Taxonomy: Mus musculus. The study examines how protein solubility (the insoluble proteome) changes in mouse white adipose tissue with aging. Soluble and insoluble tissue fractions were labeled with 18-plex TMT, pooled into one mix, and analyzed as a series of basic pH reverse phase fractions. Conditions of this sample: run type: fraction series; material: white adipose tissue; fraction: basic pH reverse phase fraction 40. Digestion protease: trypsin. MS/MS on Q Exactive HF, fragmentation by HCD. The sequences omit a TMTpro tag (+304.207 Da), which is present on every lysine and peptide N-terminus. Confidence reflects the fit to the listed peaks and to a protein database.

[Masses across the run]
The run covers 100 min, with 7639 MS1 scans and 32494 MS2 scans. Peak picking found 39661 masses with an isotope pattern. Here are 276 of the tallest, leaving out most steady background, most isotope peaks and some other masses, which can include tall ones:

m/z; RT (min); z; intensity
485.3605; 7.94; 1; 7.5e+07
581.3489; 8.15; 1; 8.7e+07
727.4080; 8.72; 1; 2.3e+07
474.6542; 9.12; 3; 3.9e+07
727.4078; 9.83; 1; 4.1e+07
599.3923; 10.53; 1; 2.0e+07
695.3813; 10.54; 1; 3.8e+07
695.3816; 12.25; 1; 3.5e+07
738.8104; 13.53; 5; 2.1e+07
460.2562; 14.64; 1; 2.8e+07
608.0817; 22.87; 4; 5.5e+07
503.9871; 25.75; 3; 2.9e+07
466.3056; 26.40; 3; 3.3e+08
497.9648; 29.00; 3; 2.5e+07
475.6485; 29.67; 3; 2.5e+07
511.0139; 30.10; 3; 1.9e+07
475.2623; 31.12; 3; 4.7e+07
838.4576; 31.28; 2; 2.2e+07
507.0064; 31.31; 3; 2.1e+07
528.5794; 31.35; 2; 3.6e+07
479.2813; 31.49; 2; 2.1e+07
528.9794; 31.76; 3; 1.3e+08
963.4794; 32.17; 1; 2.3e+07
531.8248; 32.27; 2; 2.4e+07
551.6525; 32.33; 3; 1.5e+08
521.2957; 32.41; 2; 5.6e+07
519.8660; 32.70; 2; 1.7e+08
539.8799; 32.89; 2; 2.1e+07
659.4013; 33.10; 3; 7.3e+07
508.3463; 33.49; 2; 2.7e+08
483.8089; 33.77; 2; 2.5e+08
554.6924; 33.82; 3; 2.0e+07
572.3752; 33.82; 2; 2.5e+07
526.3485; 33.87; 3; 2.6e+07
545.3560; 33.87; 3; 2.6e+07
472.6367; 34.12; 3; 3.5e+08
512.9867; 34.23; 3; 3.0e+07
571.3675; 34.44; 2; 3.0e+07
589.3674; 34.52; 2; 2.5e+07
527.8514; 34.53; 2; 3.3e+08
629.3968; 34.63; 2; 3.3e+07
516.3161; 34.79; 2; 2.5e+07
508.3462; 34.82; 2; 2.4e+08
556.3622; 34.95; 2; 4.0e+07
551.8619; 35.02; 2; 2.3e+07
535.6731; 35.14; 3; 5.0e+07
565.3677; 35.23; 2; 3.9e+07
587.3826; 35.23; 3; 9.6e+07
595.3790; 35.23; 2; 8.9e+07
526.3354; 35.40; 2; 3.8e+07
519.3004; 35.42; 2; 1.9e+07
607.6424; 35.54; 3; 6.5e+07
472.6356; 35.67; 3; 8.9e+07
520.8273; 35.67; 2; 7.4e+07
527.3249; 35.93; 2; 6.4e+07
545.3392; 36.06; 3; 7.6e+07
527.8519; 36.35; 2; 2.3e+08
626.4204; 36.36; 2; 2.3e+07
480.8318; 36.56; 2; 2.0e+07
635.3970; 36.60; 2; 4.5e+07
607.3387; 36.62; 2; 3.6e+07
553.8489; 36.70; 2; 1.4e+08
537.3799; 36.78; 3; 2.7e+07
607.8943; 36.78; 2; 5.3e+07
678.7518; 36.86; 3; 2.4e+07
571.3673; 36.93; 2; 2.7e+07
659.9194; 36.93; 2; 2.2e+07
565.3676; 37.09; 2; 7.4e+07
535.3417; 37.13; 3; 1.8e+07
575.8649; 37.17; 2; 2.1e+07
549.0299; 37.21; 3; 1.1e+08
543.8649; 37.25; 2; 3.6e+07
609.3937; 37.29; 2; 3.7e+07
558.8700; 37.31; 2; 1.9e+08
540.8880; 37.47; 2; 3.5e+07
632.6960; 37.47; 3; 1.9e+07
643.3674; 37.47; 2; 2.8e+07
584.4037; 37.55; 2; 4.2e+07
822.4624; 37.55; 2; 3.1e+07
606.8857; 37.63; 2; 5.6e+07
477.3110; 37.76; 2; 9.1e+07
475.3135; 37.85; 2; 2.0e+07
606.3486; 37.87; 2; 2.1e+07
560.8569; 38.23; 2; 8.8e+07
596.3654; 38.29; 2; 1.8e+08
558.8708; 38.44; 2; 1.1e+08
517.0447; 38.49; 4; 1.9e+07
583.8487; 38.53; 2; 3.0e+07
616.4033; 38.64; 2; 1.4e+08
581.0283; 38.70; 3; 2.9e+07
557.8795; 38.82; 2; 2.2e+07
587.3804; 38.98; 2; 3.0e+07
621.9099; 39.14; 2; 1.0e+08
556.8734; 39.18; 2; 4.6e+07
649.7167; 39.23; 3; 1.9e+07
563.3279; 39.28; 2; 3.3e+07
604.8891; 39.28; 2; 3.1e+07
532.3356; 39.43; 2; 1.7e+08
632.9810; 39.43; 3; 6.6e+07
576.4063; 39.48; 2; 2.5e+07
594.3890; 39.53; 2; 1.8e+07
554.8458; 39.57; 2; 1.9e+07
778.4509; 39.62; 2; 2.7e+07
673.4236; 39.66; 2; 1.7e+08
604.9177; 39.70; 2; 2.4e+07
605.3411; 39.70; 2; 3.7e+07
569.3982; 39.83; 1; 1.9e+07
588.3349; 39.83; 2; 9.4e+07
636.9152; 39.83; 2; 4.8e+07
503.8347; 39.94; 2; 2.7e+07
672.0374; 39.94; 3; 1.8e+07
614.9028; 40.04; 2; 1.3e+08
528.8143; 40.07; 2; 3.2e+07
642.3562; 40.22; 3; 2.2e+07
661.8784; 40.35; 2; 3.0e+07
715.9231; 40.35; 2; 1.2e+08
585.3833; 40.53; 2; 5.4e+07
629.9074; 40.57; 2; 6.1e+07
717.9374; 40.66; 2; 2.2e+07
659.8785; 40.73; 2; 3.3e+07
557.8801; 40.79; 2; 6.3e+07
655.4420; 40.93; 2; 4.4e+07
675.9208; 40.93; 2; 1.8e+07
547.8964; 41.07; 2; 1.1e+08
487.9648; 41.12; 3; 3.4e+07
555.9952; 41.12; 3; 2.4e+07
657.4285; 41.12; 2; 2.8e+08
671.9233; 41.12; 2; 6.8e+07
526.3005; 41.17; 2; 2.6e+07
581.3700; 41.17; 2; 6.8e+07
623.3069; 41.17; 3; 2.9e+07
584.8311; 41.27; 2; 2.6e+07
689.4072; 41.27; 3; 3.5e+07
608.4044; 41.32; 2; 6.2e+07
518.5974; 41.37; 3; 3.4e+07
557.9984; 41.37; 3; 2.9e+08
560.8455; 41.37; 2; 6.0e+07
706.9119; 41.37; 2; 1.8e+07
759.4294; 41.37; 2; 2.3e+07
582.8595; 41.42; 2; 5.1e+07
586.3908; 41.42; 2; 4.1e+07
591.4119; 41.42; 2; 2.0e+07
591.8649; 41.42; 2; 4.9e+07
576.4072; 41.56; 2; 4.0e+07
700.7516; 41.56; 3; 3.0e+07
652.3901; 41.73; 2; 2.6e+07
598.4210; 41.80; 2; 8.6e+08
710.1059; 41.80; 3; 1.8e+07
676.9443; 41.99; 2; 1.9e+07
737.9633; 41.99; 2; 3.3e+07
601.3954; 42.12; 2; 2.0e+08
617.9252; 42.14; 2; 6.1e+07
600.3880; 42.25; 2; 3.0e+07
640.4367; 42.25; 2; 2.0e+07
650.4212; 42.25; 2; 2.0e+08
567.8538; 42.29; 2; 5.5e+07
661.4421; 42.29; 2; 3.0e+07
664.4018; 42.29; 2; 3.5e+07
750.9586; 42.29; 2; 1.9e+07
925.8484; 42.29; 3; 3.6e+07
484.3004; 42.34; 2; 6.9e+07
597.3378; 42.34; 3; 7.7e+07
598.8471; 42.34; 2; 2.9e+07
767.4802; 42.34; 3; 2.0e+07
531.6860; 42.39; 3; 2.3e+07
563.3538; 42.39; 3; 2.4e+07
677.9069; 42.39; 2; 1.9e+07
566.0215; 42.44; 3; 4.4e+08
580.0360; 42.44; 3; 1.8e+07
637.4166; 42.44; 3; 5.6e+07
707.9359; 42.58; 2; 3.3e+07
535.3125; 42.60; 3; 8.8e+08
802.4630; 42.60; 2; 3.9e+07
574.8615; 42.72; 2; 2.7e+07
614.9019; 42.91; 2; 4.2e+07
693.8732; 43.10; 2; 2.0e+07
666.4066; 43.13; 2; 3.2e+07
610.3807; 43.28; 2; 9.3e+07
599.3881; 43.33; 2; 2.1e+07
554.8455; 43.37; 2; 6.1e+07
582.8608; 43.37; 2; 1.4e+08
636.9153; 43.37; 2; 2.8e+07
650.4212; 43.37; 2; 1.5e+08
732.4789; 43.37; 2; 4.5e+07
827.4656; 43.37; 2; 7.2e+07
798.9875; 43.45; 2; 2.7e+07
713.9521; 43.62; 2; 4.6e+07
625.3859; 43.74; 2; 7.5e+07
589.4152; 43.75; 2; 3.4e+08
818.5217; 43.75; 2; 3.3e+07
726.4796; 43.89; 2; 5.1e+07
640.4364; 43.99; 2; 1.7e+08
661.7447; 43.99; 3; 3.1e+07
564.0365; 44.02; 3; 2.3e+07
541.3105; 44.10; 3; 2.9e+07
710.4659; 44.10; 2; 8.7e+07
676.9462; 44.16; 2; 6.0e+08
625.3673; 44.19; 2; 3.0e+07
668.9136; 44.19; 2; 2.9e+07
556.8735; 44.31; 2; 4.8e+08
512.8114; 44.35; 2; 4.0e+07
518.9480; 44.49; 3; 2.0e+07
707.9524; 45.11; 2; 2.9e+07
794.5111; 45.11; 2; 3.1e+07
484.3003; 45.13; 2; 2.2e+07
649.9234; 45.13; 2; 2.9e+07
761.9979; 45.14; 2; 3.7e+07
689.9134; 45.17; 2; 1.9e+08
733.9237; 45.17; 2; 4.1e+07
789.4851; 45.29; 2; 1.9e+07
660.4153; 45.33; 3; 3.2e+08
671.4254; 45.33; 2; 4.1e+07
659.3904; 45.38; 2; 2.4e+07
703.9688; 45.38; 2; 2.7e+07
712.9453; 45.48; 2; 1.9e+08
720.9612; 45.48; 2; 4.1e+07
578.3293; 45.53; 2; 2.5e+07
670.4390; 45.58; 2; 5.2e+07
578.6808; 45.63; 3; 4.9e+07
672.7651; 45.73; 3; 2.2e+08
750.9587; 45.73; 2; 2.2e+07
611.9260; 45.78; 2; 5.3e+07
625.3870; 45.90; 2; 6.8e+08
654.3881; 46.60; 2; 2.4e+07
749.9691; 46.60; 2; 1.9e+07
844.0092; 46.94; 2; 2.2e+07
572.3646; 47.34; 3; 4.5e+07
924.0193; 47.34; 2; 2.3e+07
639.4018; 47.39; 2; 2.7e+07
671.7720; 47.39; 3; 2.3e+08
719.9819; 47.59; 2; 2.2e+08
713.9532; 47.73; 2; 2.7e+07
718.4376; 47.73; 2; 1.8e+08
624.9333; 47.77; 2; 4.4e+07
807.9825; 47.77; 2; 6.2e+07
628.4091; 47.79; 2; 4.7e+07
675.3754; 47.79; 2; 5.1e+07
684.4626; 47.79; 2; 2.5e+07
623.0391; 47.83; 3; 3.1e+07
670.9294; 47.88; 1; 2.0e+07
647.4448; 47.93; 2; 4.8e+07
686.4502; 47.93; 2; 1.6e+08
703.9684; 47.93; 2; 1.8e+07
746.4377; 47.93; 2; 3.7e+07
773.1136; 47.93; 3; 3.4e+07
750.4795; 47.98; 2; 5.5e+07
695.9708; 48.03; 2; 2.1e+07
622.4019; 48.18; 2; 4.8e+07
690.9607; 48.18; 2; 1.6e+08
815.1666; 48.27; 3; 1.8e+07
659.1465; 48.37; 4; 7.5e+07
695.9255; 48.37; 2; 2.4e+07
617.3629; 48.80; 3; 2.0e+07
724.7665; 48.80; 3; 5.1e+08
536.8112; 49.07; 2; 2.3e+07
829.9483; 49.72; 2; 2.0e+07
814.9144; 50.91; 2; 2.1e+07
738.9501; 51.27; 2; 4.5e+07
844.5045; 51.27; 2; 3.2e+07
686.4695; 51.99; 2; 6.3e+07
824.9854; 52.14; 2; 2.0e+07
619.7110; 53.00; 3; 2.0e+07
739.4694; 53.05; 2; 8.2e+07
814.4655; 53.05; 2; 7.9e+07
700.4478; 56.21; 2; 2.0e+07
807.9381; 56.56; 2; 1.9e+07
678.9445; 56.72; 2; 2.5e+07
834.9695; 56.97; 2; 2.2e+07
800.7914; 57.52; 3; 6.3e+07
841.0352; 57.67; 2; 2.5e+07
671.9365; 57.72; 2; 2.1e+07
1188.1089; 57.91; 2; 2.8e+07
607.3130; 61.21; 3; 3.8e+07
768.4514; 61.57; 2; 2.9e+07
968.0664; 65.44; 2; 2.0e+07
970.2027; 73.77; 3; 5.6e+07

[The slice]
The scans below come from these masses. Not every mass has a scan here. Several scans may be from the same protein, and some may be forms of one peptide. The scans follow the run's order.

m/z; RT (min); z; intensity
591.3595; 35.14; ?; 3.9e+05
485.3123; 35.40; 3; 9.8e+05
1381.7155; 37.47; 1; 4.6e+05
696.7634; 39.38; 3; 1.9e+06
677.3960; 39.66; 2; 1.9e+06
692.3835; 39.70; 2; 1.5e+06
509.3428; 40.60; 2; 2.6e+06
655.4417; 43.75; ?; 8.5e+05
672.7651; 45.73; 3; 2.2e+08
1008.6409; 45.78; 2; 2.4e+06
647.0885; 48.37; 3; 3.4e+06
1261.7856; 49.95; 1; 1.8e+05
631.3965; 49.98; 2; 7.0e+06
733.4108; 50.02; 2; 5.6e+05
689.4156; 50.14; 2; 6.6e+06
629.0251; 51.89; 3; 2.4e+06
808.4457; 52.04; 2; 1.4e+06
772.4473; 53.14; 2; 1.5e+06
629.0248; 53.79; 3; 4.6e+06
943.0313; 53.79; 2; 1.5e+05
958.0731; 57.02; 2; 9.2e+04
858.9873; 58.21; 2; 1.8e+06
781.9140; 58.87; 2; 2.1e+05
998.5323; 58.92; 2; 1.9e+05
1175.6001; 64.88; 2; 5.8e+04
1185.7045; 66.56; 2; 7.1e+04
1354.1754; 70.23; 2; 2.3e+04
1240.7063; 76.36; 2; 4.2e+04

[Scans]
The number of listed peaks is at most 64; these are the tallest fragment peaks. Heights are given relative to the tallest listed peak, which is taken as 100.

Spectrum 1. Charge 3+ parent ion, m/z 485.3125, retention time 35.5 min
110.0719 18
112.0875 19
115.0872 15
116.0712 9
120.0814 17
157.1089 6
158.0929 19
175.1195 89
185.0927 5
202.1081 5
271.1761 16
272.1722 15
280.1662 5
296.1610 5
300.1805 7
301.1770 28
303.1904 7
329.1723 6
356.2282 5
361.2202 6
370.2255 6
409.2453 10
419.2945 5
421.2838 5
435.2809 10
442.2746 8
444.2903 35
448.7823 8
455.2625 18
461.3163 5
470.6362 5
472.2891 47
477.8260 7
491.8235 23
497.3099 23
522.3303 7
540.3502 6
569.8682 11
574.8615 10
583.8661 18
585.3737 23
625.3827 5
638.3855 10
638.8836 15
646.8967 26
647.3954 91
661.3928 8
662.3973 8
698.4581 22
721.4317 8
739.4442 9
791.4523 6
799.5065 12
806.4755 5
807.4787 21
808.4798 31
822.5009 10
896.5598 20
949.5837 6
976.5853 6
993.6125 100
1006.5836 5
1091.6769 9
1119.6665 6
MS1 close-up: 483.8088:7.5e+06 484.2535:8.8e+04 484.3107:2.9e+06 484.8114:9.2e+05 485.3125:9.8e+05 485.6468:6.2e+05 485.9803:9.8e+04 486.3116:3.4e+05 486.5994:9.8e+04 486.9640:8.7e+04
ID: RPPTILPSLR
Certainty: high
Source protein: Tektin-5 (Tekt5, G5E8A8)
Interpreted peaks: 112.0875 -> Imm-R-NH3, 157.1089 -> y1-H2O, 158.0929 -> y1-NH3, 175.1195 -> y1, 185.0927 -> internal PS, 271.1761 -> y2-NH3, 296.1610 -> internal PPT, 370.2255 -> b4-NH3++, 409.2453 -> internal PPTI, 435.2809 -> b5++, 448.7823 -> y8++, 455.2625 -> y4-NH3, 461.3163 -> b1, 472.2891 -> y4, 491.8235 -> b6++, 497.3099 -> y9++, 522.3303 -> internal PPTIL, 540.3502 -> b7++, 574.8615 -> b8-H2O++, 583.8661 -> b8++, 585.3737 -> y5, 698.4581 -> y6, 739.4442 -> b4-NH3, 799.5065 -> y7, 896.5598 -> y8, 976.5853 -> y9-NH3, 993.6125 -> y9

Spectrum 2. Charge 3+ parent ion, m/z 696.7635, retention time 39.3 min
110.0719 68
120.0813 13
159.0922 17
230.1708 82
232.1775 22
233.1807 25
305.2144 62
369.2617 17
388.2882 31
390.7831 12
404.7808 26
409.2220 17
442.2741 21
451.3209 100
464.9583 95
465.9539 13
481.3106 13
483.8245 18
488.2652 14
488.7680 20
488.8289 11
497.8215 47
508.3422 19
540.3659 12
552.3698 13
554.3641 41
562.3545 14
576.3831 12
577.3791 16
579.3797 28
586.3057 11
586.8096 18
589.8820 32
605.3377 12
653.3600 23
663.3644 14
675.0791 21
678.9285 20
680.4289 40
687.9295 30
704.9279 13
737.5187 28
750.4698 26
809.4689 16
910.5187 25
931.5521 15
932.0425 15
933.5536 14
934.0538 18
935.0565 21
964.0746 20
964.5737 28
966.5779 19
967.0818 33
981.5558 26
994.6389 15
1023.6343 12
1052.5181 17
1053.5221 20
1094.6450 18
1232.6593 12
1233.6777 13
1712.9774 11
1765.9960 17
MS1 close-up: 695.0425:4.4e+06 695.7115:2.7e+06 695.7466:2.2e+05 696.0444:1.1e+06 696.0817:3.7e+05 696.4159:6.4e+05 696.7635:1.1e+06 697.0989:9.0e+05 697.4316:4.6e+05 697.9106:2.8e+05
ID: KAWLATETQK
Certainty: high
Source protein: CMRF35-like molecule 9 (Cd300lg, Q1ERP8)
Interpreted peaks: 159.0922 -> Imm-W, 305.2144 -> cleaved tag, 369.2617 -> b1++, 404.7808 -> b2++, 451.3209 -> y1, 497.8215 -> b3++, 554.3641 -> b4++, 562.3545 -> y2-NH3, 579.3797 -> y2, 589.8820 -> b5++, 680.4289 -> y3, 704.9279 -> b7++, 737.5187 -> b1, 809.4689 -> y4, 910.5187 -> y5, 981.5558 -> y6, 994.6389 -> b3, 1094.6450 -> y7

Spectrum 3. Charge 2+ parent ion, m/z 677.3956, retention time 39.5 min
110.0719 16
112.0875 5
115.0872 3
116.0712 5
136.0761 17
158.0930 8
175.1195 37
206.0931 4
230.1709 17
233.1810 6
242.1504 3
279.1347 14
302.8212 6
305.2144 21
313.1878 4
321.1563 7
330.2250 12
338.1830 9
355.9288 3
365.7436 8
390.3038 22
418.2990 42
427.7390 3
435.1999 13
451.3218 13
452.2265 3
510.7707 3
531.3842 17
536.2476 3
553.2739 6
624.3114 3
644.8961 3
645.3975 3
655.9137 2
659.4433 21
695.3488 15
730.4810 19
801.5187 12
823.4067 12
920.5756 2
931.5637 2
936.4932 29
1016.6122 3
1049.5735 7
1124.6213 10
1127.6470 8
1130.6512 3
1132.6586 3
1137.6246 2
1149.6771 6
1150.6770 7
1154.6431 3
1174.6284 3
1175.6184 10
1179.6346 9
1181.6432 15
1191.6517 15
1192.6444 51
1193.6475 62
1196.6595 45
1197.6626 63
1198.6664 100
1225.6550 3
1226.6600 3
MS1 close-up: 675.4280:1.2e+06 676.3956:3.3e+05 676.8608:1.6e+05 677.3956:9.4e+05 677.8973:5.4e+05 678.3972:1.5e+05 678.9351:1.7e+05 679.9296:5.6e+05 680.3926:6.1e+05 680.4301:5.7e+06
ID: LLQAATNYR
Certainty: high
Source protein: Mannose-P-dolichol utilization defect 1 protein (Mpdu1, Q8R0J2)
Interpreted peaks: 112.0875 -> Imm-R-NH3, 136.0761 -> Imm-Y, 158.0930 -> y1-NH3, 175.1195 -> y1, 305.2144 -> cleaved tag, 313.1878 -> internal LQA, 321.1563 -> y2-NH3, 338.1830 -> y2, 390.3038 -> a1, 418.2990 -> b1, 435.1999 -> y3-NH3, 452.2265 -> y3, 531.3842 -> b2, 536.2476 -> y4-NH3, 553.2739 -> y4, 624.3114 -> y5, 659.4433 -> b3, 695.3488 -> y6, 730.4810 -> b4, 801.5187 -> b5, 823.4067 -> y7, 936.4932 -> y8, 1016.6122 -> b7

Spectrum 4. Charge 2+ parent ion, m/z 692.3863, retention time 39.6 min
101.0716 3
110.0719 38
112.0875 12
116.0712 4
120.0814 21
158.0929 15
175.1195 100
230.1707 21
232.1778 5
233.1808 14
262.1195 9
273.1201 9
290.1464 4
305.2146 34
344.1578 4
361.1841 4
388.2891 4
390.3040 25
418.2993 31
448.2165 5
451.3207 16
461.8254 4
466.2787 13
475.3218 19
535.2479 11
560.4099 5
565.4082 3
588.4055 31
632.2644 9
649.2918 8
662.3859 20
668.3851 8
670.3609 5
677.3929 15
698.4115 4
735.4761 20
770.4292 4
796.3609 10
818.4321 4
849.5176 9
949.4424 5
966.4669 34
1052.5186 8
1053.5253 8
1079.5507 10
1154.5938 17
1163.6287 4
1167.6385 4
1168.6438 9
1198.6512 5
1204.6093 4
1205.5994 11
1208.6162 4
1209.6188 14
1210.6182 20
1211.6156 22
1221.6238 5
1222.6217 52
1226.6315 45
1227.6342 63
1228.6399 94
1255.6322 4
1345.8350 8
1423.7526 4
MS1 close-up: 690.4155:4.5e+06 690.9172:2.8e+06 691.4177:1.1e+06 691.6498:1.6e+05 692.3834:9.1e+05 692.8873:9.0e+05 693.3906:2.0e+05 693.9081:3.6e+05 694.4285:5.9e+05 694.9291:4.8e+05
ID: IGLFNSSADR
Certainty: high
Source protein: Glycogen [starch] synthase, muscle (Gys1, Q9Z1E4)
Interpreted peaks: 112.0875 -> Imm-R-NH3, 120.0814 -> Imm-F, 158.0929 -> y1-NH3, 175.1195 -> y1, 273.1201 -> y2-NH3, 290.1464 -> y2, 305.2146 -> cleaved tag, 344.1578 -> y3-NH3, 361.1841 -> y3, 390.3040 -> a1, 418.2993 -> b1, 448.2165 -> y4, 475.3218 -> b2, 535.2479 -> y5, 560.4099 -> a3, 588.4055 -> b3, 632.2644 -> y6-NH3, 649.2918 -> y6, 735.4761 -> b4, 796.3609 -> y7, 849.5176 -> b5, 949.4424 -> y9-NH3, 966.4669 -> y9

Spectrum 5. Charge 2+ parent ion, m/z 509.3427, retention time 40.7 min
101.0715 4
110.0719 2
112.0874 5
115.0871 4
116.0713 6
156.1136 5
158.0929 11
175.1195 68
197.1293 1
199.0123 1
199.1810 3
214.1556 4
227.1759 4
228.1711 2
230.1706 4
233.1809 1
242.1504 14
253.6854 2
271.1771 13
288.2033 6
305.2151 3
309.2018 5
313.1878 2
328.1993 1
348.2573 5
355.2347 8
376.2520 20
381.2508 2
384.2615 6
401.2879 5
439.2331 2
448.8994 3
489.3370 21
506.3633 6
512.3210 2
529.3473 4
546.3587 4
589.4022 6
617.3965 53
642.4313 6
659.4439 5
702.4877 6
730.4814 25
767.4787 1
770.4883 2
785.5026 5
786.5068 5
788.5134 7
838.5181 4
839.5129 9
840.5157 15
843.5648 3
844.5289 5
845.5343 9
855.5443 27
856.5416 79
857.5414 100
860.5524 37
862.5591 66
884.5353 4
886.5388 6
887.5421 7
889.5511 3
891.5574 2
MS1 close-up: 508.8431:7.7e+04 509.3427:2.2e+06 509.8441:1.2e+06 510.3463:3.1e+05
ID: IAGALLR
Certainty: very low
Other contenders: LAGALLR (very low); AIGALLR (very low)
Source protein: Protein Frey (Frey1, Q8CF31) (or a close relative), if the peptide is right
Interpreted peaks (first sequence): 112.0874 -> Imm-R-NH3, 158.0929 -> y1-NH3, 175.1195 -> y1, 242.1504 -> internal GAL, 271.1771 -> y2-NH3, 288.2033 -> y2, 305.2151 -> cleaved tag, 313.1878 -> internal AGAL, 355.2347 -> internal GALL, 384.2615 -> y3-NH3, 401.2879 -> y3, 489.3370 -> b2, 512.3210 -> y5-NH3, 529.3473 -> y5, 546.3587 -> b3, 589.4022 -> a4, 617.3965 -> b4, 702.4877 -> a5, 730.4814 -> b5, 843.5648 -> b6

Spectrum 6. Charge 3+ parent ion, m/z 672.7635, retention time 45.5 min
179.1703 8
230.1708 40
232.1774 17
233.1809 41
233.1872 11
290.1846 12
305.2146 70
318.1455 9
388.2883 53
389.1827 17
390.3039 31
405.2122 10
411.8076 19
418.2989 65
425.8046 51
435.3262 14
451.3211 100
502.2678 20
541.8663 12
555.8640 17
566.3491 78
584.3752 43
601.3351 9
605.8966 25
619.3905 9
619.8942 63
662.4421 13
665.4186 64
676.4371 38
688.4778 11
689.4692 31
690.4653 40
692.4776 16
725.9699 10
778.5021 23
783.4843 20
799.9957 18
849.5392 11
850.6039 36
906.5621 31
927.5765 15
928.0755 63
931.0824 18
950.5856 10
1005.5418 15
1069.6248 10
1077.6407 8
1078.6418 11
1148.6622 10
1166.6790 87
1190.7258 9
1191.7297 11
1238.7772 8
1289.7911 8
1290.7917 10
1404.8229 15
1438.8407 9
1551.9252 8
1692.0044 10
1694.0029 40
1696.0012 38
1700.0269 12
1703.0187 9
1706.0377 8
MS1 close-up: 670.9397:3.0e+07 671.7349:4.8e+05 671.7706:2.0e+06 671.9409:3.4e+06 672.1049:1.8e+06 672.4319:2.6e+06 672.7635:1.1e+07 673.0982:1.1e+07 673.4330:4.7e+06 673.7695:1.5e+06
ID: LKPYGALVDK
Certainty: high
Source protein: Collagen alpha-1(VI) chain (Col6a1, Q04857)
Interpreted peaks: 305.2146 -> cleaved tag, 318.1455 -> internal PYG, 389.1827 -> internal PYGA, 390.3039 -> a1, 405.2122 -> internal YGAL, 418.2989 -> b1, 425.8046 -> b2++, 451.3211 -> y1, 502.2678 -> internal PYGAL, 555.8640 -> b4++, 566.3491 -> y2, 584.3752 -> b5++, 601.3351 -> internal PYGALV, 619.8942 -> b6++, 665.4186 -> y3, 676.4371 -> b7++, 725.9699 -> b8++, 778.5021 -> y4, 783.4843 -> b9++, 799.9957 -> y9++, 849.5392 -> y5, 850.6039 -> b2, 906.5621 -> y6, 1069.6248 -> y7, 1148.6622 -> y8-H2O, 1166.6790 -> y8, 1238.7772 -> b6

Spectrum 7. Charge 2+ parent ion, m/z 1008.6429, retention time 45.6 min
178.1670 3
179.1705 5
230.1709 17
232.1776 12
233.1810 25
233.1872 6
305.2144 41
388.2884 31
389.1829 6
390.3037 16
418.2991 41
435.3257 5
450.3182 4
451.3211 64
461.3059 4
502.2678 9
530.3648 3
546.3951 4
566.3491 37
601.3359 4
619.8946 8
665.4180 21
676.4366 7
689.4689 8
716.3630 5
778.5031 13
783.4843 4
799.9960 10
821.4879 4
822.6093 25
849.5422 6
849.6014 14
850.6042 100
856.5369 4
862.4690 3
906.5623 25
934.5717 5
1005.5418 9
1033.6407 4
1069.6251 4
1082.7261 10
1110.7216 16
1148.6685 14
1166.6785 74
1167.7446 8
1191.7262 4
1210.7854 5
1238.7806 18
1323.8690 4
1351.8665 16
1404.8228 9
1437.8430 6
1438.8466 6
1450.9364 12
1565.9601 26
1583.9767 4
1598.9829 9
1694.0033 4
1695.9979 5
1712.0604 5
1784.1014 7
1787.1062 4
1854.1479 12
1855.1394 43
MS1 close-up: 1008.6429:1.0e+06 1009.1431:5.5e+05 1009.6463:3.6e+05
The same neutral mass as scan 6, in a different charge state and at about the same time. Recurring here: scan 6's y2, y3, y4, y5, y6, y7, y8 and y9++.
ID: LKPYGALVDK
Certainty: high
Source protein: Collagen alpha-1(VI) chain (Col6a1, Q04857)
Interpreted peaks: 305.2144 -> cleaved tag, 389.1829 -> internal PYGA, 390.3037 -> a1, 418.2991 -> b1, 451.3211 -> y1, 502.2678 -> internal PYGAL, 530.3648 -> internal KP, 566.3491 -> y2, 601.3359 -> internal PYGALV, 619.8946 -> b6++, 665.4180 -> y3, 676.4366 -> b7++, 778.5031 -> y4, 783.4843 -> b9++, 799.9960 -> y9++, 822.6093 -> a2, 849.5422 -> y5, 850.6042 -> b2, 906.5623 -> y6, 1069.6251 -> y7, 1082.7261 -> a4, 1110.7216 -> b4, 1148.6685 -> y8-H2O, 1166.6785 -> y8, 1167.7446 -> b5, 1210.7854 -> a6, 1238.7806 -> b6, 1323.8690 -> a7, 1351.8665 -> b7, 1450.9364 -> b8, 1565.9601 -> b9, 1598.9829 -> y9

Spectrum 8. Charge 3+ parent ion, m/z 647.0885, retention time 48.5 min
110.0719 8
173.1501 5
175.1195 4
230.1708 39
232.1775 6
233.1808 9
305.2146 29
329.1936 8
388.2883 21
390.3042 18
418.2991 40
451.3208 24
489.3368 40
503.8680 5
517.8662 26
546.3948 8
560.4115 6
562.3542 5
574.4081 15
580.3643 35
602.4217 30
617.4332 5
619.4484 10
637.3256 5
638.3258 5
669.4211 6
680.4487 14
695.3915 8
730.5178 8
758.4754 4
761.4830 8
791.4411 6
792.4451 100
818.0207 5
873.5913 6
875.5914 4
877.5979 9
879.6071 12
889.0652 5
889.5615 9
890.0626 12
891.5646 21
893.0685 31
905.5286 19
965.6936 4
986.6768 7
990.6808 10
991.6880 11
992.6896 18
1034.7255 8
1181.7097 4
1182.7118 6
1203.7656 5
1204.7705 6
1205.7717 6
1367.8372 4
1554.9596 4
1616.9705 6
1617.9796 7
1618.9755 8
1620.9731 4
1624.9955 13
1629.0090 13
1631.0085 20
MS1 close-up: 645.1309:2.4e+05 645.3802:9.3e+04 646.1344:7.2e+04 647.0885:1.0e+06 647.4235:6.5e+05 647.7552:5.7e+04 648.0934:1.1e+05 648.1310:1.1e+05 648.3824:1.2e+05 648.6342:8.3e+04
ID: LAIKLPDEK
Certainty: high
Source protein: ATP-dependent 6-phosphofructokinase, platelet type (Pfkp, Q9WUA3)
Interpreted peaks: 305.2146 -> cleaved tag, 390.3042 -> a1, 418.2991 -> b1, 451.3208 -> y1, 489.3368 -> b2, 517.8662 -> b4++, 546.3948 -> internal IK, 562.3542 -> y2-H2O, 574.4081 -> b5++, 580.3643 -> y2, 602.4217 -> b3, 617.4332 -> internal AIK, 669.4211 -> y6++, 680.4487 -> b7++, 695.3915 -> y3, 730.5178 -> internal AIKL, 758.4754 -> internal KLPD, 761.4830 -> y8++, 792.4451 -> y4, 905.5286 -> y5, 1034.7255 -> b4

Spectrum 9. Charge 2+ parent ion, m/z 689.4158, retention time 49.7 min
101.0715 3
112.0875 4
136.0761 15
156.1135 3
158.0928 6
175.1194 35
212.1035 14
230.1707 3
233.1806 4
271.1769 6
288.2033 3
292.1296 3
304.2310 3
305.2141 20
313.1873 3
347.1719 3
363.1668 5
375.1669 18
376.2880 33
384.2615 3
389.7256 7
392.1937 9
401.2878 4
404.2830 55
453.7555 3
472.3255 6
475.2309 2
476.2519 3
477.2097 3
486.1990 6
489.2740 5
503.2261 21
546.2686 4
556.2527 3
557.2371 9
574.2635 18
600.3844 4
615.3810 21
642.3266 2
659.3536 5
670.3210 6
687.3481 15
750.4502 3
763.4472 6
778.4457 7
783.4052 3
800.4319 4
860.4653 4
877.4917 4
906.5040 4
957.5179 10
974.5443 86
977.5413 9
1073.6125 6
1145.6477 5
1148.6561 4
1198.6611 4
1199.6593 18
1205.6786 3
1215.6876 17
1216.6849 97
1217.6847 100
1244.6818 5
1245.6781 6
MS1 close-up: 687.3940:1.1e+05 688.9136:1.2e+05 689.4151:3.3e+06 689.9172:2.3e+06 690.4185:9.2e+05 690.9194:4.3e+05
ID: VPNYQALLR
Certainty: high
Source protein: Collagen alpha-1(VI) chain (Col6a1, Q04857)
Interpreted peaks: 101.0715 -> Imm-Q, 112.0875 -> Imm-R-NH3, 136.0761 -> Imm-Y, 158.0928 -> y1-NH3, 175.1194 -> y1, 212.1035 -> internal PN, 271.1769 -> y2-NH3, 288.2033 -> y2, 292.1296 -> internal YQ, 305.2141 -> cleaved tag, 313.1873 -> internal QAL, 363.1668 -> internal YQA, 375.1669 -> internal PNY, 376.2880 -> a1, 384.2615 -> y3-NH3, 401.2878 -> y3, 404.2830 -> b1, 472.3255 -> y4, 476.2519 -> internal YQAL, 477.2097 -> internal NYQA, 503.2261 -> internal PNYQ, 574.2635 -> internal PNYQA, 600.3844 -> y5, 615.3810 -> b3, 687.3481 -> internal PNYQAL, 750.4502 -> a4, 763.4472 -> y6, 778.4457 -> b4, 860.4653 -> y7-NH3, 877.4917 -> y7, 906.5040 -> b5, 957.5179 -> y8-NH3, 974.5443 -> y8, 977.5413 -> b6

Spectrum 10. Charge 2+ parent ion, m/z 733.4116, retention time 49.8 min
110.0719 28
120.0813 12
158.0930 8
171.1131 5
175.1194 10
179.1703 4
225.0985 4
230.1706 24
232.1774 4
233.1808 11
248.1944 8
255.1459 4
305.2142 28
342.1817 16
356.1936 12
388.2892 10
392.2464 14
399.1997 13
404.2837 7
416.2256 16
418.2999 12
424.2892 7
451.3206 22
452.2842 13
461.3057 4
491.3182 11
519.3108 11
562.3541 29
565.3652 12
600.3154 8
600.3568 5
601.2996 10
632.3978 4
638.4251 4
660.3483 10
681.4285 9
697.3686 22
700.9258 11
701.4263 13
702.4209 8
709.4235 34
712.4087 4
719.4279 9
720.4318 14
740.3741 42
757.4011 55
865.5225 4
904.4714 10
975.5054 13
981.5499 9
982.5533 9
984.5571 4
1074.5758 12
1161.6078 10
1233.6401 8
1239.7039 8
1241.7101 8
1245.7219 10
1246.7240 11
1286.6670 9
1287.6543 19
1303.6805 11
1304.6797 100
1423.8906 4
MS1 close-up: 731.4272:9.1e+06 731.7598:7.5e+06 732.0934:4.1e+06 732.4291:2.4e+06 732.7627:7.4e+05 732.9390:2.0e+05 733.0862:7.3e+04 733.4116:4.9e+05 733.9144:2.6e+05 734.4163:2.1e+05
ID: SVAFPPFPSGR
Certainty: high
Source protein: Core histone macro-H2A.2 (Macroh2a2, Q8CCK0)
Interpreted peaks: 120.0813 -> Imm-F, 158.0930 -> y1-NH3, 175.1194 -> y1, 305.2142 -> cleaved tag, 342.1817 -> internal FPP, 392.2464 -> b1, 399.1997 -> y4-NH3, 416.2256 -> y4, 491.3182 -> b2, 562.3541 -> b3, 660.3483 -> y6, 681.4285 -> a4, 709.4235 -> b4, 740.3741 -> y7-NH3, 757.4011 -> y7, 904.4714 -> y8, 975.5054 -> y9, 1074.5758 -> y10

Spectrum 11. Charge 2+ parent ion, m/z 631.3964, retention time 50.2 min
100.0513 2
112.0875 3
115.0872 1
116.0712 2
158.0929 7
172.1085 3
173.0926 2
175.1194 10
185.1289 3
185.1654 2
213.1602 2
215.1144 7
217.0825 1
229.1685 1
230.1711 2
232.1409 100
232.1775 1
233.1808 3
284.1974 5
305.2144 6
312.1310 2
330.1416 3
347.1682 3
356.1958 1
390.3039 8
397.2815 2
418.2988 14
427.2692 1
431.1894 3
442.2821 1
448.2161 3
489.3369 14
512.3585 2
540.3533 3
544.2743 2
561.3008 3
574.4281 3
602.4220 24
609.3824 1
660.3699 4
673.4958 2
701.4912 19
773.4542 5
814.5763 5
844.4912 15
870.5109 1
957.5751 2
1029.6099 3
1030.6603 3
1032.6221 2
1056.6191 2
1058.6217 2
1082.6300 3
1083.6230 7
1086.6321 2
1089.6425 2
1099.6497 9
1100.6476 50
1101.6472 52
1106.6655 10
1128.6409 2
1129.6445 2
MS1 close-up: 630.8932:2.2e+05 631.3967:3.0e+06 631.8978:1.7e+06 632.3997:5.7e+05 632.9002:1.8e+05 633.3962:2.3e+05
ID: IALVITDGR
Certainty: high
Source protein: Collagen alpha-1(VI) chain (Col6a1, Q04857)
Interpreted peaks: 112.0875 -> Imm-R-NH3, 158.0929 -> y1-NH3, 175.1194 -> y1, 185.1289 -> internal AL, 185.1654 -> internal LV-CO, 213.1602 -> internal LV, 215.1144 -> y2-NH3, 217.0825 -> internal TD, 232.1409 -> y2, 284.1974 -> internal ALV, 305.2144 -> cleaved tag, 330.1416 -> y3-NH3, 347.1682 -> y3, 390.3039 -> a1, 397.2815 -> internal ALVI, 418.2988 -> b1, 431.1894 -> y4-NH3, 448.2161 -> y4, 489.3369 -> b2, 544.2743 -> y5-NH3, 561.3008 -> y5, 574.4281 -> a3, 602.4220 -> b3, 660.3699 -> y6, 673.4958 -> a4, 701.4912 -> b4, 773.4542 -> y7, 814.5763 -> b5, 844.4912 -> y8

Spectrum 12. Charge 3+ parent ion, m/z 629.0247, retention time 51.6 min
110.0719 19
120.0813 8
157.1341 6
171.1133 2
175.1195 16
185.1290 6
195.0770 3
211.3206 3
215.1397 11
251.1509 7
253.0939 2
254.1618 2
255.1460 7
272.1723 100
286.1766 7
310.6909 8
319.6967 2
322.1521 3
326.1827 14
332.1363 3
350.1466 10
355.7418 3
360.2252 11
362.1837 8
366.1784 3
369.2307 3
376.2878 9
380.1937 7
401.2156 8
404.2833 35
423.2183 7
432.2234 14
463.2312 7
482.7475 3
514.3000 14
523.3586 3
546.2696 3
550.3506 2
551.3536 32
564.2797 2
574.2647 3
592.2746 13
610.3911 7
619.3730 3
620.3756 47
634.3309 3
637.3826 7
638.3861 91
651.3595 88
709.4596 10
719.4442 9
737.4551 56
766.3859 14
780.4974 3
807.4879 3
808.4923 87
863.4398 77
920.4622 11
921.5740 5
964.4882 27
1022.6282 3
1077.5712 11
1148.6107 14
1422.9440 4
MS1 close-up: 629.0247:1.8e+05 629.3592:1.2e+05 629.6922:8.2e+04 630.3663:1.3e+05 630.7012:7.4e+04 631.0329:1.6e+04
ID: VFSVAITPDHLEPR
Certainty: high
Source protein: Collagen alpha-1(VI) chain (Col6a1, Q04857)
Interpreted peaks: 110.0719 -> Imm-H, 120.0813 -> Imm-F, 157.1341 -> internal AI-CO, 171.1133 -> internal VA, 175.1195 -> y1, 185.1290 -> internal AI, 215.1397 -> internal IT, 251.1509 -> internal HL, 253.0939 -> internal DH, 254.1618 -> y2-H2O, 255.1460 -> y2-NH3, 272.1723 -> y2, 286.1766 -> internal AIT, 326.1827 -> y5++, 350.1466 -> internal PDH, 362.1837 -> internal HLE-H2O, 366.1784 -> internal DHL, 376.2878 -> a1, 380.1937 -> internal HLE, 401.2156 -> y3, 404.2833 -> b1, 423.2183 -> y7-H2O++, 432.2234 -> y7++, 463.2312 -> internal PDHL, 482.7475 -> y8++, 514.3000 -> y4, 523.3586 -> a2, 551.3536 -> b2, 592.2746 -> internal PDHLE, 610.3911 -> a3, 620.3756 -> b3-H2O, 634.3309 -> y5-NH3, 638.3861 -> b3, 651.3595 -> y5, 709.4596 -> a4, 719.4442 -> b4-H2O, 737.4551 -> b4, 766.3859 -> y6, 780.4974 -> a5, 808.4923 -> b5, 863.4398 -> y7, 921.5740 -> b6, 964.4882 -> y8, 1022.6282 -> b7, 1077.5712 -> y9, 1148.6107 -> y10

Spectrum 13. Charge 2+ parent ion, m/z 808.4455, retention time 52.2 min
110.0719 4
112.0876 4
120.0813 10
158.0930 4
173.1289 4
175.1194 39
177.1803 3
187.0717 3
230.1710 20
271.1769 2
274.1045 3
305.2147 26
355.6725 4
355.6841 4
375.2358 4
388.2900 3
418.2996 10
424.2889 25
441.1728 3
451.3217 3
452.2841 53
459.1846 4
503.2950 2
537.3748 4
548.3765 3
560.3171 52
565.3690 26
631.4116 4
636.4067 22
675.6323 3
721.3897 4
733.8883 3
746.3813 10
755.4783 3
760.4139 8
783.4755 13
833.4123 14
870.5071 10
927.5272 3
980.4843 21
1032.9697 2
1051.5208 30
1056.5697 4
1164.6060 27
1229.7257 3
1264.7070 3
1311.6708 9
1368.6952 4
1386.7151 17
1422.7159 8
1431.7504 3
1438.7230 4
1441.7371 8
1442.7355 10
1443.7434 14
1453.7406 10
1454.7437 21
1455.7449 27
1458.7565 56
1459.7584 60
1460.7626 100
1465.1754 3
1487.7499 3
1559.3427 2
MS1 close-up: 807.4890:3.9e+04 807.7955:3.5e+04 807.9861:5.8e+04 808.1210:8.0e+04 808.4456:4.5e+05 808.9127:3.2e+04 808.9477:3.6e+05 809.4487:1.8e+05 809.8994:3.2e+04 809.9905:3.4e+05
ID: FIAFSGEGQSLR
Certainty: high
Source protein: Ubiquitin recognition factor in ER-associated degradation protein 1 (Ufd1, P70362)
Interpreted peaks: 112.0876 -> Imm-R-NH3, 120.0813 -> Imm-F, 158.0930 -> y1-NH3, 175.1194 -> y1, 187.0717 -> internal GE, 271.1769 -> y2-NH3, 274.1045 -> internal SGE, 305.2147 -> cleaved tag, 375.2358 -> y3, 424.2889 -> a1, 452.2841 -> b1, 503.2950 -> y4, 537.3748 -> a2, 560.3171 -> y5, 565.3690 -> b2, 636.4067 -> b3, 746.3813 -> y7, 755.4783 -> a4, 783.4755 -> b4, 833.4123 -> y8, 870.5071 -> b5, 927.5272 -> b6, 980.4843 -> y9, 1051.5208 -> y10, 1056.5697 -> b7, 1164.6060 -> y11

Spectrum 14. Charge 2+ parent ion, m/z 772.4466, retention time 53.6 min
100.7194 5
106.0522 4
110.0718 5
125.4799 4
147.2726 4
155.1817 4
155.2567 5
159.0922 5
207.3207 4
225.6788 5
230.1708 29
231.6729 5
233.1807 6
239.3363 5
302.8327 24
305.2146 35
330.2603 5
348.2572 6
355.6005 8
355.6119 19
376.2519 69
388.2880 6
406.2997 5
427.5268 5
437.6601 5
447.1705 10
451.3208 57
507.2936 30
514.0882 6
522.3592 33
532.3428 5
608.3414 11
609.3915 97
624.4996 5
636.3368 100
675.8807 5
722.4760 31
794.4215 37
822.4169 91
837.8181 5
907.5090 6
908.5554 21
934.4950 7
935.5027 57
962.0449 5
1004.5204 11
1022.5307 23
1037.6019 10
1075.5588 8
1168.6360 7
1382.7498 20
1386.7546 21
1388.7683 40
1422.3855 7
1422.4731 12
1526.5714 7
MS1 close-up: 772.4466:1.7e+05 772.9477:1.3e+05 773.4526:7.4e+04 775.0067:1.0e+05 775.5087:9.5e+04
ID: AMEWISAK
Certainty: high
Source protein: ATP-dependent 6-phosphofructokinase, platelet type (Pfkp, Q9WUA3)
Interpreted peaks: 159.0922 -> Imm-W, 305.2146 -> cleaved tag, 348.2572 -> a1, 376.2519 -> b1, 447.1705 -> internal MEW, 451.3208 -> y1, 507.2936 -> b2, 522.3592 -> y2, 608.3414 -> a3, 609.3915 -> y3, 636.3368 -> b3, 722.4760 -> y4, 794.4215 -> a4, 822.4169 -> b4, 907.5090 -> a5, 908.5554 -> y5, 935.5027 -> b5, 1004.5204 -> b6-H2O, 1022.5307 -> b6, 1037.6019 -> y6, 1075.5588 -> b7-H2O, 1168.6360 -> y7

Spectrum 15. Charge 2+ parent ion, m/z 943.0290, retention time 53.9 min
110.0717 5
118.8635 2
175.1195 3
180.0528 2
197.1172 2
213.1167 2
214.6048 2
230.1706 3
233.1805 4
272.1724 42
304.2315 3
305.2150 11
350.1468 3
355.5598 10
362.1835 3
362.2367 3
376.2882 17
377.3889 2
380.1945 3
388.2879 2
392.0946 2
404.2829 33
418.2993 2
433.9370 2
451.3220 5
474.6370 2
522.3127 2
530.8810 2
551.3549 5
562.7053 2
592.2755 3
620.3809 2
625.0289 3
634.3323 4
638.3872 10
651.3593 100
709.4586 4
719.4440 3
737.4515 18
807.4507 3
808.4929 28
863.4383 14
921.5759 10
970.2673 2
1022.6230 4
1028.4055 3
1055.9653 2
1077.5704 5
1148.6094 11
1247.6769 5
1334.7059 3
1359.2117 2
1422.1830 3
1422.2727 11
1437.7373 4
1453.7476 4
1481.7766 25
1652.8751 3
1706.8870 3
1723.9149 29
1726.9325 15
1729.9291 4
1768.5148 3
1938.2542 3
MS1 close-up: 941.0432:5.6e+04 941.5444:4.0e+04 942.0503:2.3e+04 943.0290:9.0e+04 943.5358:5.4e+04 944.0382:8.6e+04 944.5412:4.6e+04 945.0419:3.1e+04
Same neutral mass as scan 12, in a different charge state, but 2 min later. The peaks in common include scan 12's b6, b7, y1, y2, y5, y7, y9 and y10.
ID: VFSVAITPDHLEPR
Certainty: high
Source protein: Collagen alpha-1(VI) chain (Col6a1, Q04857)
Interpreted peaks: 110.0717 -> Imm-H, 175.1195 -> y1, 272.1724 -> y2, 305.2150 -> cleaved tag, 350.1468 -> internal PDH, 362.1835 -> internal HLE-H2O, 376.2882 -> a1, 380.1945 -> internal HLE, 404.2829 -> b1, 551.3549 -> b2, 592.2755 -> internal PDHLE, 634.3323 -> y5-NH3, 638.3872 -> b3, 651.3593 -> y5, 709.4586 -> a4, 719.4440 -> b4-H2O, 737.4515 -> b4, 807.4507 -> b12++, 808.4929 -> b5, 863.4383 -> y7, 921.5759 -> b6, 1022.6230 -> b7, 1077.5704 -> y9, 1148.6094 -> y10, 1247.6769 -> y11, 1334.7059 -> y12, 1481.7766 -> y13

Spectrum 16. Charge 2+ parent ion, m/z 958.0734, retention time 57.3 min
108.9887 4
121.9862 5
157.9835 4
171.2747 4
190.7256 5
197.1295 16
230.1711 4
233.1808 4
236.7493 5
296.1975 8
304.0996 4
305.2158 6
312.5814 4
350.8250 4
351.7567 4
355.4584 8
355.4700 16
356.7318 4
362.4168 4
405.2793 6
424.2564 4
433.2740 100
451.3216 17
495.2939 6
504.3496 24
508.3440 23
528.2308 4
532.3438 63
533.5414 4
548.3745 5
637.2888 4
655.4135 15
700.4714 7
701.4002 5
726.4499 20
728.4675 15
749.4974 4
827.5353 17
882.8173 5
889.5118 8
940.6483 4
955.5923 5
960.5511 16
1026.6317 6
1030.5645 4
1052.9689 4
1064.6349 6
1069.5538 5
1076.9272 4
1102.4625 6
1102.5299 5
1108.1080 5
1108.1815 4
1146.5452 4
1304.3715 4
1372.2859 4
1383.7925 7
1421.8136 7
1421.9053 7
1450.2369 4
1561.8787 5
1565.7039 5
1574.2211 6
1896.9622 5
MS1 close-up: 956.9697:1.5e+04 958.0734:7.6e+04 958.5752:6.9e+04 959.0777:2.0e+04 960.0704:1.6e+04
ID: QVPVVQAYAFGK
Certainty: high
Source protein: 5'-nucleotidase (Nt5e, Q61503)
Interpreted peaks: 197.1295 -> internal VP, 296.1975 -> internal VPV, 305.2158 -> cleaved tag, 405.2793 -> a1, 424.2564 -> internal PVVQ, 433.2740 -> b1, 451.3216 -> y1, 495.2939 -> internal PVVQA, 504.3496 -> a2, 508.3440 -> y2, 532.3438 -> b2, 655.4135 -> y3, 700.4714 -> a4, 726.4499 -> y4, 728.4675 -> b4, 827.5353 -> b5, 889.5118 -> y5, 955.5923 -> b6, 960.5511 -> y6, 1026.6317 -> b7, 1383.7925 -> y10

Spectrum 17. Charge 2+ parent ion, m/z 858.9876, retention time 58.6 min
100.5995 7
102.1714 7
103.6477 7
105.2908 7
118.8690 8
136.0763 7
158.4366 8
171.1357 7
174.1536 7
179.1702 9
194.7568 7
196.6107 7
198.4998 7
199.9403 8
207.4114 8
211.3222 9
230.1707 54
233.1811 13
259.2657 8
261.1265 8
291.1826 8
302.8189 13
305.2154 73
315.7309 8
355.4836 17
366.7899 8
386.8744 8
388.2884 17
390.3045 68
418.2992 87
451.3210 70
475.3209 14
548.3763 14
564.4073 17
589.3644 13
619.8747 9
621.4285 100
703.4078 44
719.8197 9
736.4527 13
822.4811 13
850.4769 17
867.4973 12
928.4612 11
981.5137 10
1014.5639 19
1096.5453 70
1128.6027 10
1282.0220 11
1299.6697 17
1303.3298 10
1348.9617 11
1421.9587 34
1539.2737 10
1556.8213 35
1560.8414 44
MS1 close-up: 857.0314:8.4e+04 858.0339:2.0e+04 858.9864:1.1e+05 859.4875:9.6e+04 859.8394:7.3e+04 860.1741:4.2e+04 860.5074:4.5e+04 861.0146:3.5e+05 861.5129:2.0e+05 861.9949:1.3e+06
ID: IGNNFMDGLK
Certainty: high
Source protein: Calponin-1 (Cnn1, Q08091)
Interpreted peaks: 305.2154 -> cleaved tag, 390.3045 -> a1, 418.2992 -> b1, 451.3210 -> y1, 475.3209 -> b2, 564.4073 -> y2, 589.3644 -> b3, 621.4285 -> y3, 703.4078 -> b4, 736.4527 -> y4, 822.4811 -> a5, 850.4769 -> b5, 867.4973 -> y5, 981.5137 -> b6, 1014.5639 -> y6, 1096.5453 -> b7, 1128.6027 -> y7, 1299.6697 -> y9

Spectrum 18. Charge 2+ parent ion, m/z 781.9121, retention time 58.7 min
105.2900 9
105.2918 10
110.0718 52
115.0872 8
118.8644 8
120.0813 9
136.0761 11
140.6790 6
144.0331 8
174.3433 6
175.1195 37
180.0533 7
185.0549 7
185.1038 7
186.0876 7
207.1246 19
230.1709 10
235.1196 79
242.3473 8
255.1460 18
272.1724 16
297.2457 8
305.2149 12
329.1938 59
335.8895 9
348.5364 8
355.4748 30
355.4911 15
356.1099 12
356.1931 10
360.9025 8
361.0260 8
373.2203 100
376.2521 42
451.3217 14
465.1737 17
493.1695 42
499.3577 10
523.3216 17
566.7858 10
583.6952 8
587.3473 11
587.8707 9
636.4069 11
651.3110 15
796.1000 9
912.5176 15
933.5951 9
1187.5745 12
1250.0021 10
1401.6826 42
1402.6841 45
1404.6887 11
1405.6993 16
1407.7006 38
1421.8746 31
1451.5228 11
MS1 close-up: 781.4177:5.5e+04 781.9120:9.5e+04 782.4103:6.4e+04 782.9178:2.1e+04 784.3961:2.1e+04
ID: AFLFEYDTPR
Certainty: fairly high
Source protein: P2X purinoceptor (P2rx4, Q9Z257)
Interpreted peaks: 120.0813 -> Imm-F, 136.0761 -> Imm-Y, 175.1195 -> y1, 255.1460 -> y2-NH3, 272.1724 -> y2, 305.2149 -> cleaved tag, 356.1931 -> y3-NH3, 373.2203 -> y3, 376.2521 -> b1, 523.3216 -> b2, 636.4069 -> b3, 651.3110 -> y5, 912.5176 -> b5, 1187.5745 -> y9

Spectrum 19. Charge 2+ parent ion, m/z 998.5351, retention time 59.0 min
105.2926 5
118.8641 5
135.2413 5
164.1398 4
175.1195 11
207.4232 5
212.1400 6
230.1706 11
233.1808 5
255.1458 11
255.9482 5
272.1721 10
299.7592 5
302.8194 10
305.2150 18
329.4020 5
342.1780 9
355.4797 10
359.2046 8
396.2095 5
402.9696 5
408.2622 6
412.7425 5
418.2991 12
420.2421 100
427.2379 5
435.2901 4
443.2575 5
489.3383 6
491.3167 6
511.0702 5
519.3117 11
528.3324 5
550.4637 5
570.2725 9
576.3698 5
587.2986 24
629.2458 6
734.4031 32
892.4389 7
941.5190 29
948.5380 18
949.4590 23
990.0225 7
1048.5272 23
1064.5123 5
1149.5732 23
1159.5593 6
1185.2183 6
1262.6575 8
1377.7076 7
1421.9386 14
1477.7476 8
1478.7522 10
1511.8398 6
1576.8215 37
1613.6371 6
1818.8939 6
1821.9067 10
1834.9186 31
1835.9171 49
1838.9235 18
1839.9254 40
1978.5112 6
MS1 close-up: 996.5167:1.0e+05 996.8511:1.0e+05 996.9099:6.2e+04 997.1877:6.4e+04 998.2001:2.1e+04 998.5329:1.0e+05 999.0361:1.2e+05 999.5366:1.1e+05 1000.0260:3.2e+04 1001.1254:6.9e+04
ID: DVTNLTVGGFTPMSPR
Certainty: high
Source protein: Transcription elongation factor SPT5 (Supt5h, O55201)
Interpreted peaks: 175.1195 -> y1, 255.1458 -> y2-NH3, 272.1721 -> y2, 305.2150 -> cleaved tag, 342.1780 -> y3-NH3, 359.2046 -> y3, 420.2421 -> b1, 491.3167 -> a2, 519.3117 -> b2, 570.2725 -> y5-NH3, 587.2986 -> y5, 734.4031 -> b4, 892.4389 -> y8, 948.5380 -> b6, 949.4590 -> y9, 990.0225 -> precursor-NH3++, 1048.5272 -> y10, 1149.5732 -> y11, 1262.6575 -> y12, 1477.7476 -> y14, 1478.7522 -> y14 13C, 1576.8215 -> y15

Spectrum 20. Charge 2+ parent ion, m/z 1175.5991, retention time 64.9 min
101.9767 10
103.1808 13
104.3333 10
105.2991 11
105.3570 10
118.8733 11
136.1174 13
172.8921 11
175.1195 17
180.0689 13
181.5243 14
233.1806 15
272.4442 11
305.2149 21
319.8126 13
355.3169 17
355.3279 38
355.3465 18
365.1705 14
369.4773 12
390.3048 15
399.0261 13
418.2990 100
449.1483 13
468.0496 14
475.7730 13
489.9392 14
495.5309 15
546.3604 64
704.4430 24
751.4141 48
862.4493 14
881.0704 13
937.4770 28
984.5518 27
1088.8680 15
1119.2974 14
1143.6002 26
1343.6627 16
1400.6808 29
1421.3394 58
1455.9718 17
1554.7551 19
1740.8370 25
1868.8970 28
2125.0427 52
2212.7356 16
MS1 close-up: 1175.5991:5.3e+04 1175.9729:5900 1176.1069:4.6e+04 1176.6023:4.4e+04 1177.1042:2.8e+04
ID: LQWM[Oxidation]AGGTFTGEALQYTR
Certainty: fairly high
Source protein: Collagen alpha-1(VI) chain (Col6a1, Q04857)
Interpreted peaks: 175.1195 -> y1, 305.2149 -> cleaved tag, 390.3048 -> a1, 418.2990 -> b1, 546.3604 -> b2, 704.4430 -> a3, 751.4141 -> y6, 862.4493 -> b4-NH3, 937.4770 -> y8, 1143.6002 -> precursor-CH4SO++, 1343.6627 -> y12, 1400.6808 -> y13, 1554.7551 -> y15-CH4SO, 1740.8370 -> y16-CH4SO, 1868.8970 -> y17-CH4SO

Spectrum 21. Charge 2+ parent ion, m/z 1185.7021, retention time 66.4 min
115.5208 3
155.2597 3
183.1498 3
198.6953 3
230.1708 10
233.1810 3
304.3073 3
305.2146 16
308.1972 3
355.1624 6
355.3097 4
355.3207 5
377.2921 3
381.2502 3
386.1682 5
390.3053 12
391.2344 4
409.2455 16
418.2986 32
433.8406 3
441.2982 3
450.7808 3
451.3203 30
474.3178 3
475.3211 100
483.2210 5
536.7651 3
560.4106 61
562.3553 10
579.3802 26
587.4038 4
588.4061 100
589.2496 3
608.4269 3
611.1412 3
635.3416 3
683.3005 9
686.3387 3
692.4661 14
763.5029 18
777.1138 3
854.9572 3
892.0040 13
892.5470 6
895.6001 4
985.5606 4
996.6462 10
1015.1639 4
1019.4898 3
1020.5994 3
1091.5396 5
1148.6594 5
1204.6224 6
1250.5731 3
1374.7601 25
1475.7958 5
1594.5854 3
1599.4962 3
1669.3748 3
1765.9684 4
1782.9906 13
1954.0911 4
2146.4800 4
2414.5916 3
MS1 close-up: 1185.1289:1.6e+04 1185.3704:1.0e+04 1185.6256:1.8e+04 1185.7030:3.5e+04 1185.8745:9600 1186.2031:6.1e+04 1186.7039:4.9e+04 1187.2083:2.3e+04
ID: LGLPPLTPEQQEALQK
Certainty: high
Source protein: Poly(U)-binding-splicing factor PUF60 (Puf60, Q3UEB3)
Interpreted peaks: 305.2146 -> cleaved tag, 308.1972 -> internal LPP, 355.1624 -> internal PEQ, 386.1682 -> internal EQQ, 390.3053 -> a1, 409.2455 -> internal PPLT, 418.2986 -> b1, 451.3203 -> y1, 475.3211 -> b2, 483.2210 -> internal PEQQ, 560.4106 -> a3, 562.3553 -> y2-NH3, 579.3802 -> y2, 588.4061 -> b3, 635.3416 -> internal PPLTPE, 683.3005 -> internal PEQQEA, 692.4661 -> y3, 763.5029 -> y4, 892.0040 -> y13++, 892.5470 -> y5, 895.6001 -> b6, 996.6462 -> b7, 1020.5994 -> y6, 1148.6594 -> y7, 1374.7601 -> y9, 1475.7958 -> y10, 1765.9684 -> y13-NH3, 1782.9906 -> y13

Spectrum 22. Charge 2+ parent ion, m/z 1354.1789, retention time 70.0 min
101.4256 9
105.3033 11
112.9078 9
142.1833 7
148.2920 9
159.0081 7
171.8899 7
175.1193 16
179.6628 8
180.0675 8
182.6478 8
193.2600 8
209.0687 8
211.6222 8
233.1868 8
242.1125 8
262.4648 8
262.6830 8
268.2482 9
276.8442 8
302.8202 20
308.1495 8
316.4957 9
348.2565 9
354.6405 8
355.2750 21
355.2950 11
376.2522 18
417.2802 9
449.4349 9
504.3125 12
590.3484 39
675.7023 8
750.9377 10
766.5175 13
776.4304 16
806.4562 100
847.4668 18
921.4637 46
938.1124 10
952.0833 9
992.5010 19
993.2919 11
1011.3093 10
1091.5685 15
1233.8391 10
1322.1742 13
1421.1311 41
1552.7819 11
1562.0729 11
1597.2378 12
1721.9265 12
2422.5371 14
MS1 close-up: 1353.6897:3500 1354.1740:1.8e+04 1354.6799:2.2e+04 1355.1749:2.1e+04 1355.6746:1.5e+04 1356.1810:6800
ID: AQSSQDAVSSM[Oxidation]NLFDLGGQYLR
Certainty: fairly high
Source protein: Poly(U)-binding-splicing factor PUF60 (Puf60, Q3UEB3)
Interpreted peaks: 175.1193 -> y1, 348.2565 -> a1, 376.2522 -> b1, 504.3125 -> b2, 806.4562 -> y7, 921.4637 -> b6, 992.5010 -> b7, 1091.5685 -> b8, 1322.1742 -> precursor-CH4SO++, 1552.7819 -> y14-CH4SO

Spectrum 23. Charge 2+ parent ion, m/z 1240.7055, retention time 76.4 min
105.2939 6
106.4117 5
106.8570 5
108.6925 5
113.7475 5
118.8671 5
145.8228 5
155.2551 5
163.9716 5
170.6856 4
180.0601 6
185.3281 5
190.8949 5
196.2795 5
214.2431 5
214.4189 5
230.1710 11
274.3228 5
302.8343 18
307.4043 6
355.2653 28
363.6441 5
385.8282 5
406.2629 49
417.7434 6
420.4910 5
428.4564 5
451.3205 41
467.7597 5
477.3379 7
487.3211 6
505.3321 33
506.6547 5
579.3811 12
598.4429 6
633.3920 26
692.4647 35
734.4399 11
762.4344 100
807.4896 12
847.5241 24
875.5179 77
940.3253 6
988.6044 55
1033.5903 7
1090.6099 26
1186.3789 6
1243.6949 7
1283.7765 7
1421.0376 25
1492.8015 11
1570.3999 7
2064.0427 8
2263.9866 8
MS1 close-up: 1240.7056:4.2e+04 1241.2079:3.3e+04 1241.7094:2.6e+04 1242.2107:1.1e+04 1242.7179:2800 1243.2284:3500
ID: TVQELLPASFGPEDLQK
Certainty: high
Source protein: Cytidine deaminase (Cda, P56389)
Interpreted peaks: 406.2629 -> b1, 451.3205 -> y1, 477.3379 -> a2, 487.3211 -> b2-H2O, 505.3321 -> b2, 579.3811 -> y2, 633.3920 -> b3, 692.4647 -> y3, 734.4399 -> a4, 762.4344 -> b4, 807.4896 -> y4, 847.5241 -> a5, 875.5179 -> b5, 988.6044 -> b6, 1033.5903 -> y6, 1090.6099 -> y7, 1492.8015 -> y11

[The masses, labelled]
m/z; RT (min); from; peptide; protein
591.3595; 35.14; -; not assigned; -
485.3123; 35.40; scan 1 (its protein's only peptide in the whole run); RPPTILPSLR; Tekt5 (rests on one peptide)
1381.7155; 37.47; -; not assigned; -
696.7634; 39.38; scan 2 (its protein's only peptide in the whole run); KAWLATETQK; Cd300lg (rests on one peptide)
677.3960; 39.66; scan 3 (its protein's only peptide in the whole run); LLQAATNYR; Mpdu1 (rests on one peptide)
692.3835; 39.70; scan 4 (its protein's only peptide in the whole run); IGLFNSSADR; Gys1 (rests on one peptide)
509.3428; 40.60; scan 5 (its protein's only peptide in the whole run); IAGALLR (only a guess); Frey1 (or a close relative), if the peptide is right (rests on one peptide)
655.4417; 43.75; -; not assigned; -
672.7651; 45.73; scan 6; LKPYGALVDK; Col6a1
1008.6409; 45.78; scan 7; LKPYGALVDK; Col6a1
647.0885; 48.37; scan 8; LAIKLPDEK; Pfkp
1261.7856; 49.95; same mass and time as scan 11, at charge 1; IALVITDGR; Col6a1
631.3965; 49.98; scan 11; IALVITDGR; Col6a1
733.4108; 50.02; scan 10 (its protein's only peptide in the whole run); SVAFPPFPSGR; Macroh2a2 (rests on one peptide)
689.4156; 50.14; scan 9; VPNYQALLR; Col6a1
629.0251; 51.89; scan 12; VFSVAITPDHLEPR; Col6a1
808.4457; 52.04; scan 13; FIAFSGEGQSLR; Ufd1
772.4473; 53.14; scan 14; AMEWISAK; Pfkp
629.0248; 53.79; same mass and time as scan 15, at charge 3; VFSVAITPDHLEPR; Col6a1
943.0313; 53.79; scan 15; VFSVAITPDHLEPR; Col6a1
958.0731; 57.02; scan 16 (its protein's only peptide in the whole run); QVPVVQAYAFGK; Nt5e (rests on one peptide)
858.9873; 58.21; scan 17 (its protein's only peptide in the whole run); IGNNFMDGLK; Cnn1 (rests on one peptide)
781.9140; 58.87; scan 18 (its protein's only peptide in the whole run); AFLFEYDTPR; P2rx4 (rests on one peptide)
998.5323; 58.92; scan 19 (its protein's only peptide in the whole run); DVTNLTVGGFTPMSPR; Supt5h (rests on one peptide)
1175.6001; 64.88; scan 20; LQWM[Oxidation]AGGTFTGEALQYTR; Col6a1
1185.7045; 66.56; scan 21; LGLPPLTPEQQEALQK; Puf60
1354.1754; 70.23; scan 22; AQSSQDAVSSM[Oxidation]NLFDLGGQYLR; Puf60
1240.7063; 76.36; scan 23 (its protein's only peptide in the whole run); TVQELLPASFGPEDLQK; Cda (rests on one peptide)

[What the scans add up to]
- Scans 6, 7, 9, 11, 12, 15 and 20: 5 peptides of Collagen alpha-1(VI) chain (Col6a1, Q04857). These scans cover residues 51-60, 185-198, 693-710, 722-730 and 1003-1011 of its 1025 residues.
- Scans 8 and 14: 2 peptides of ATP-dependent 6-phosphofructokinase, platelet type (Pfkp, Q9WUA3). These scans cover residues 396-404 and 692-699 of its 784 residues.
- Scans 21 and 22: 2 peptides of Poly(U)-binding-splicing factor PUF60 (Puf60, Q3UEB3). These scans cover residues 59-74 and 282-303 of its 564 residues.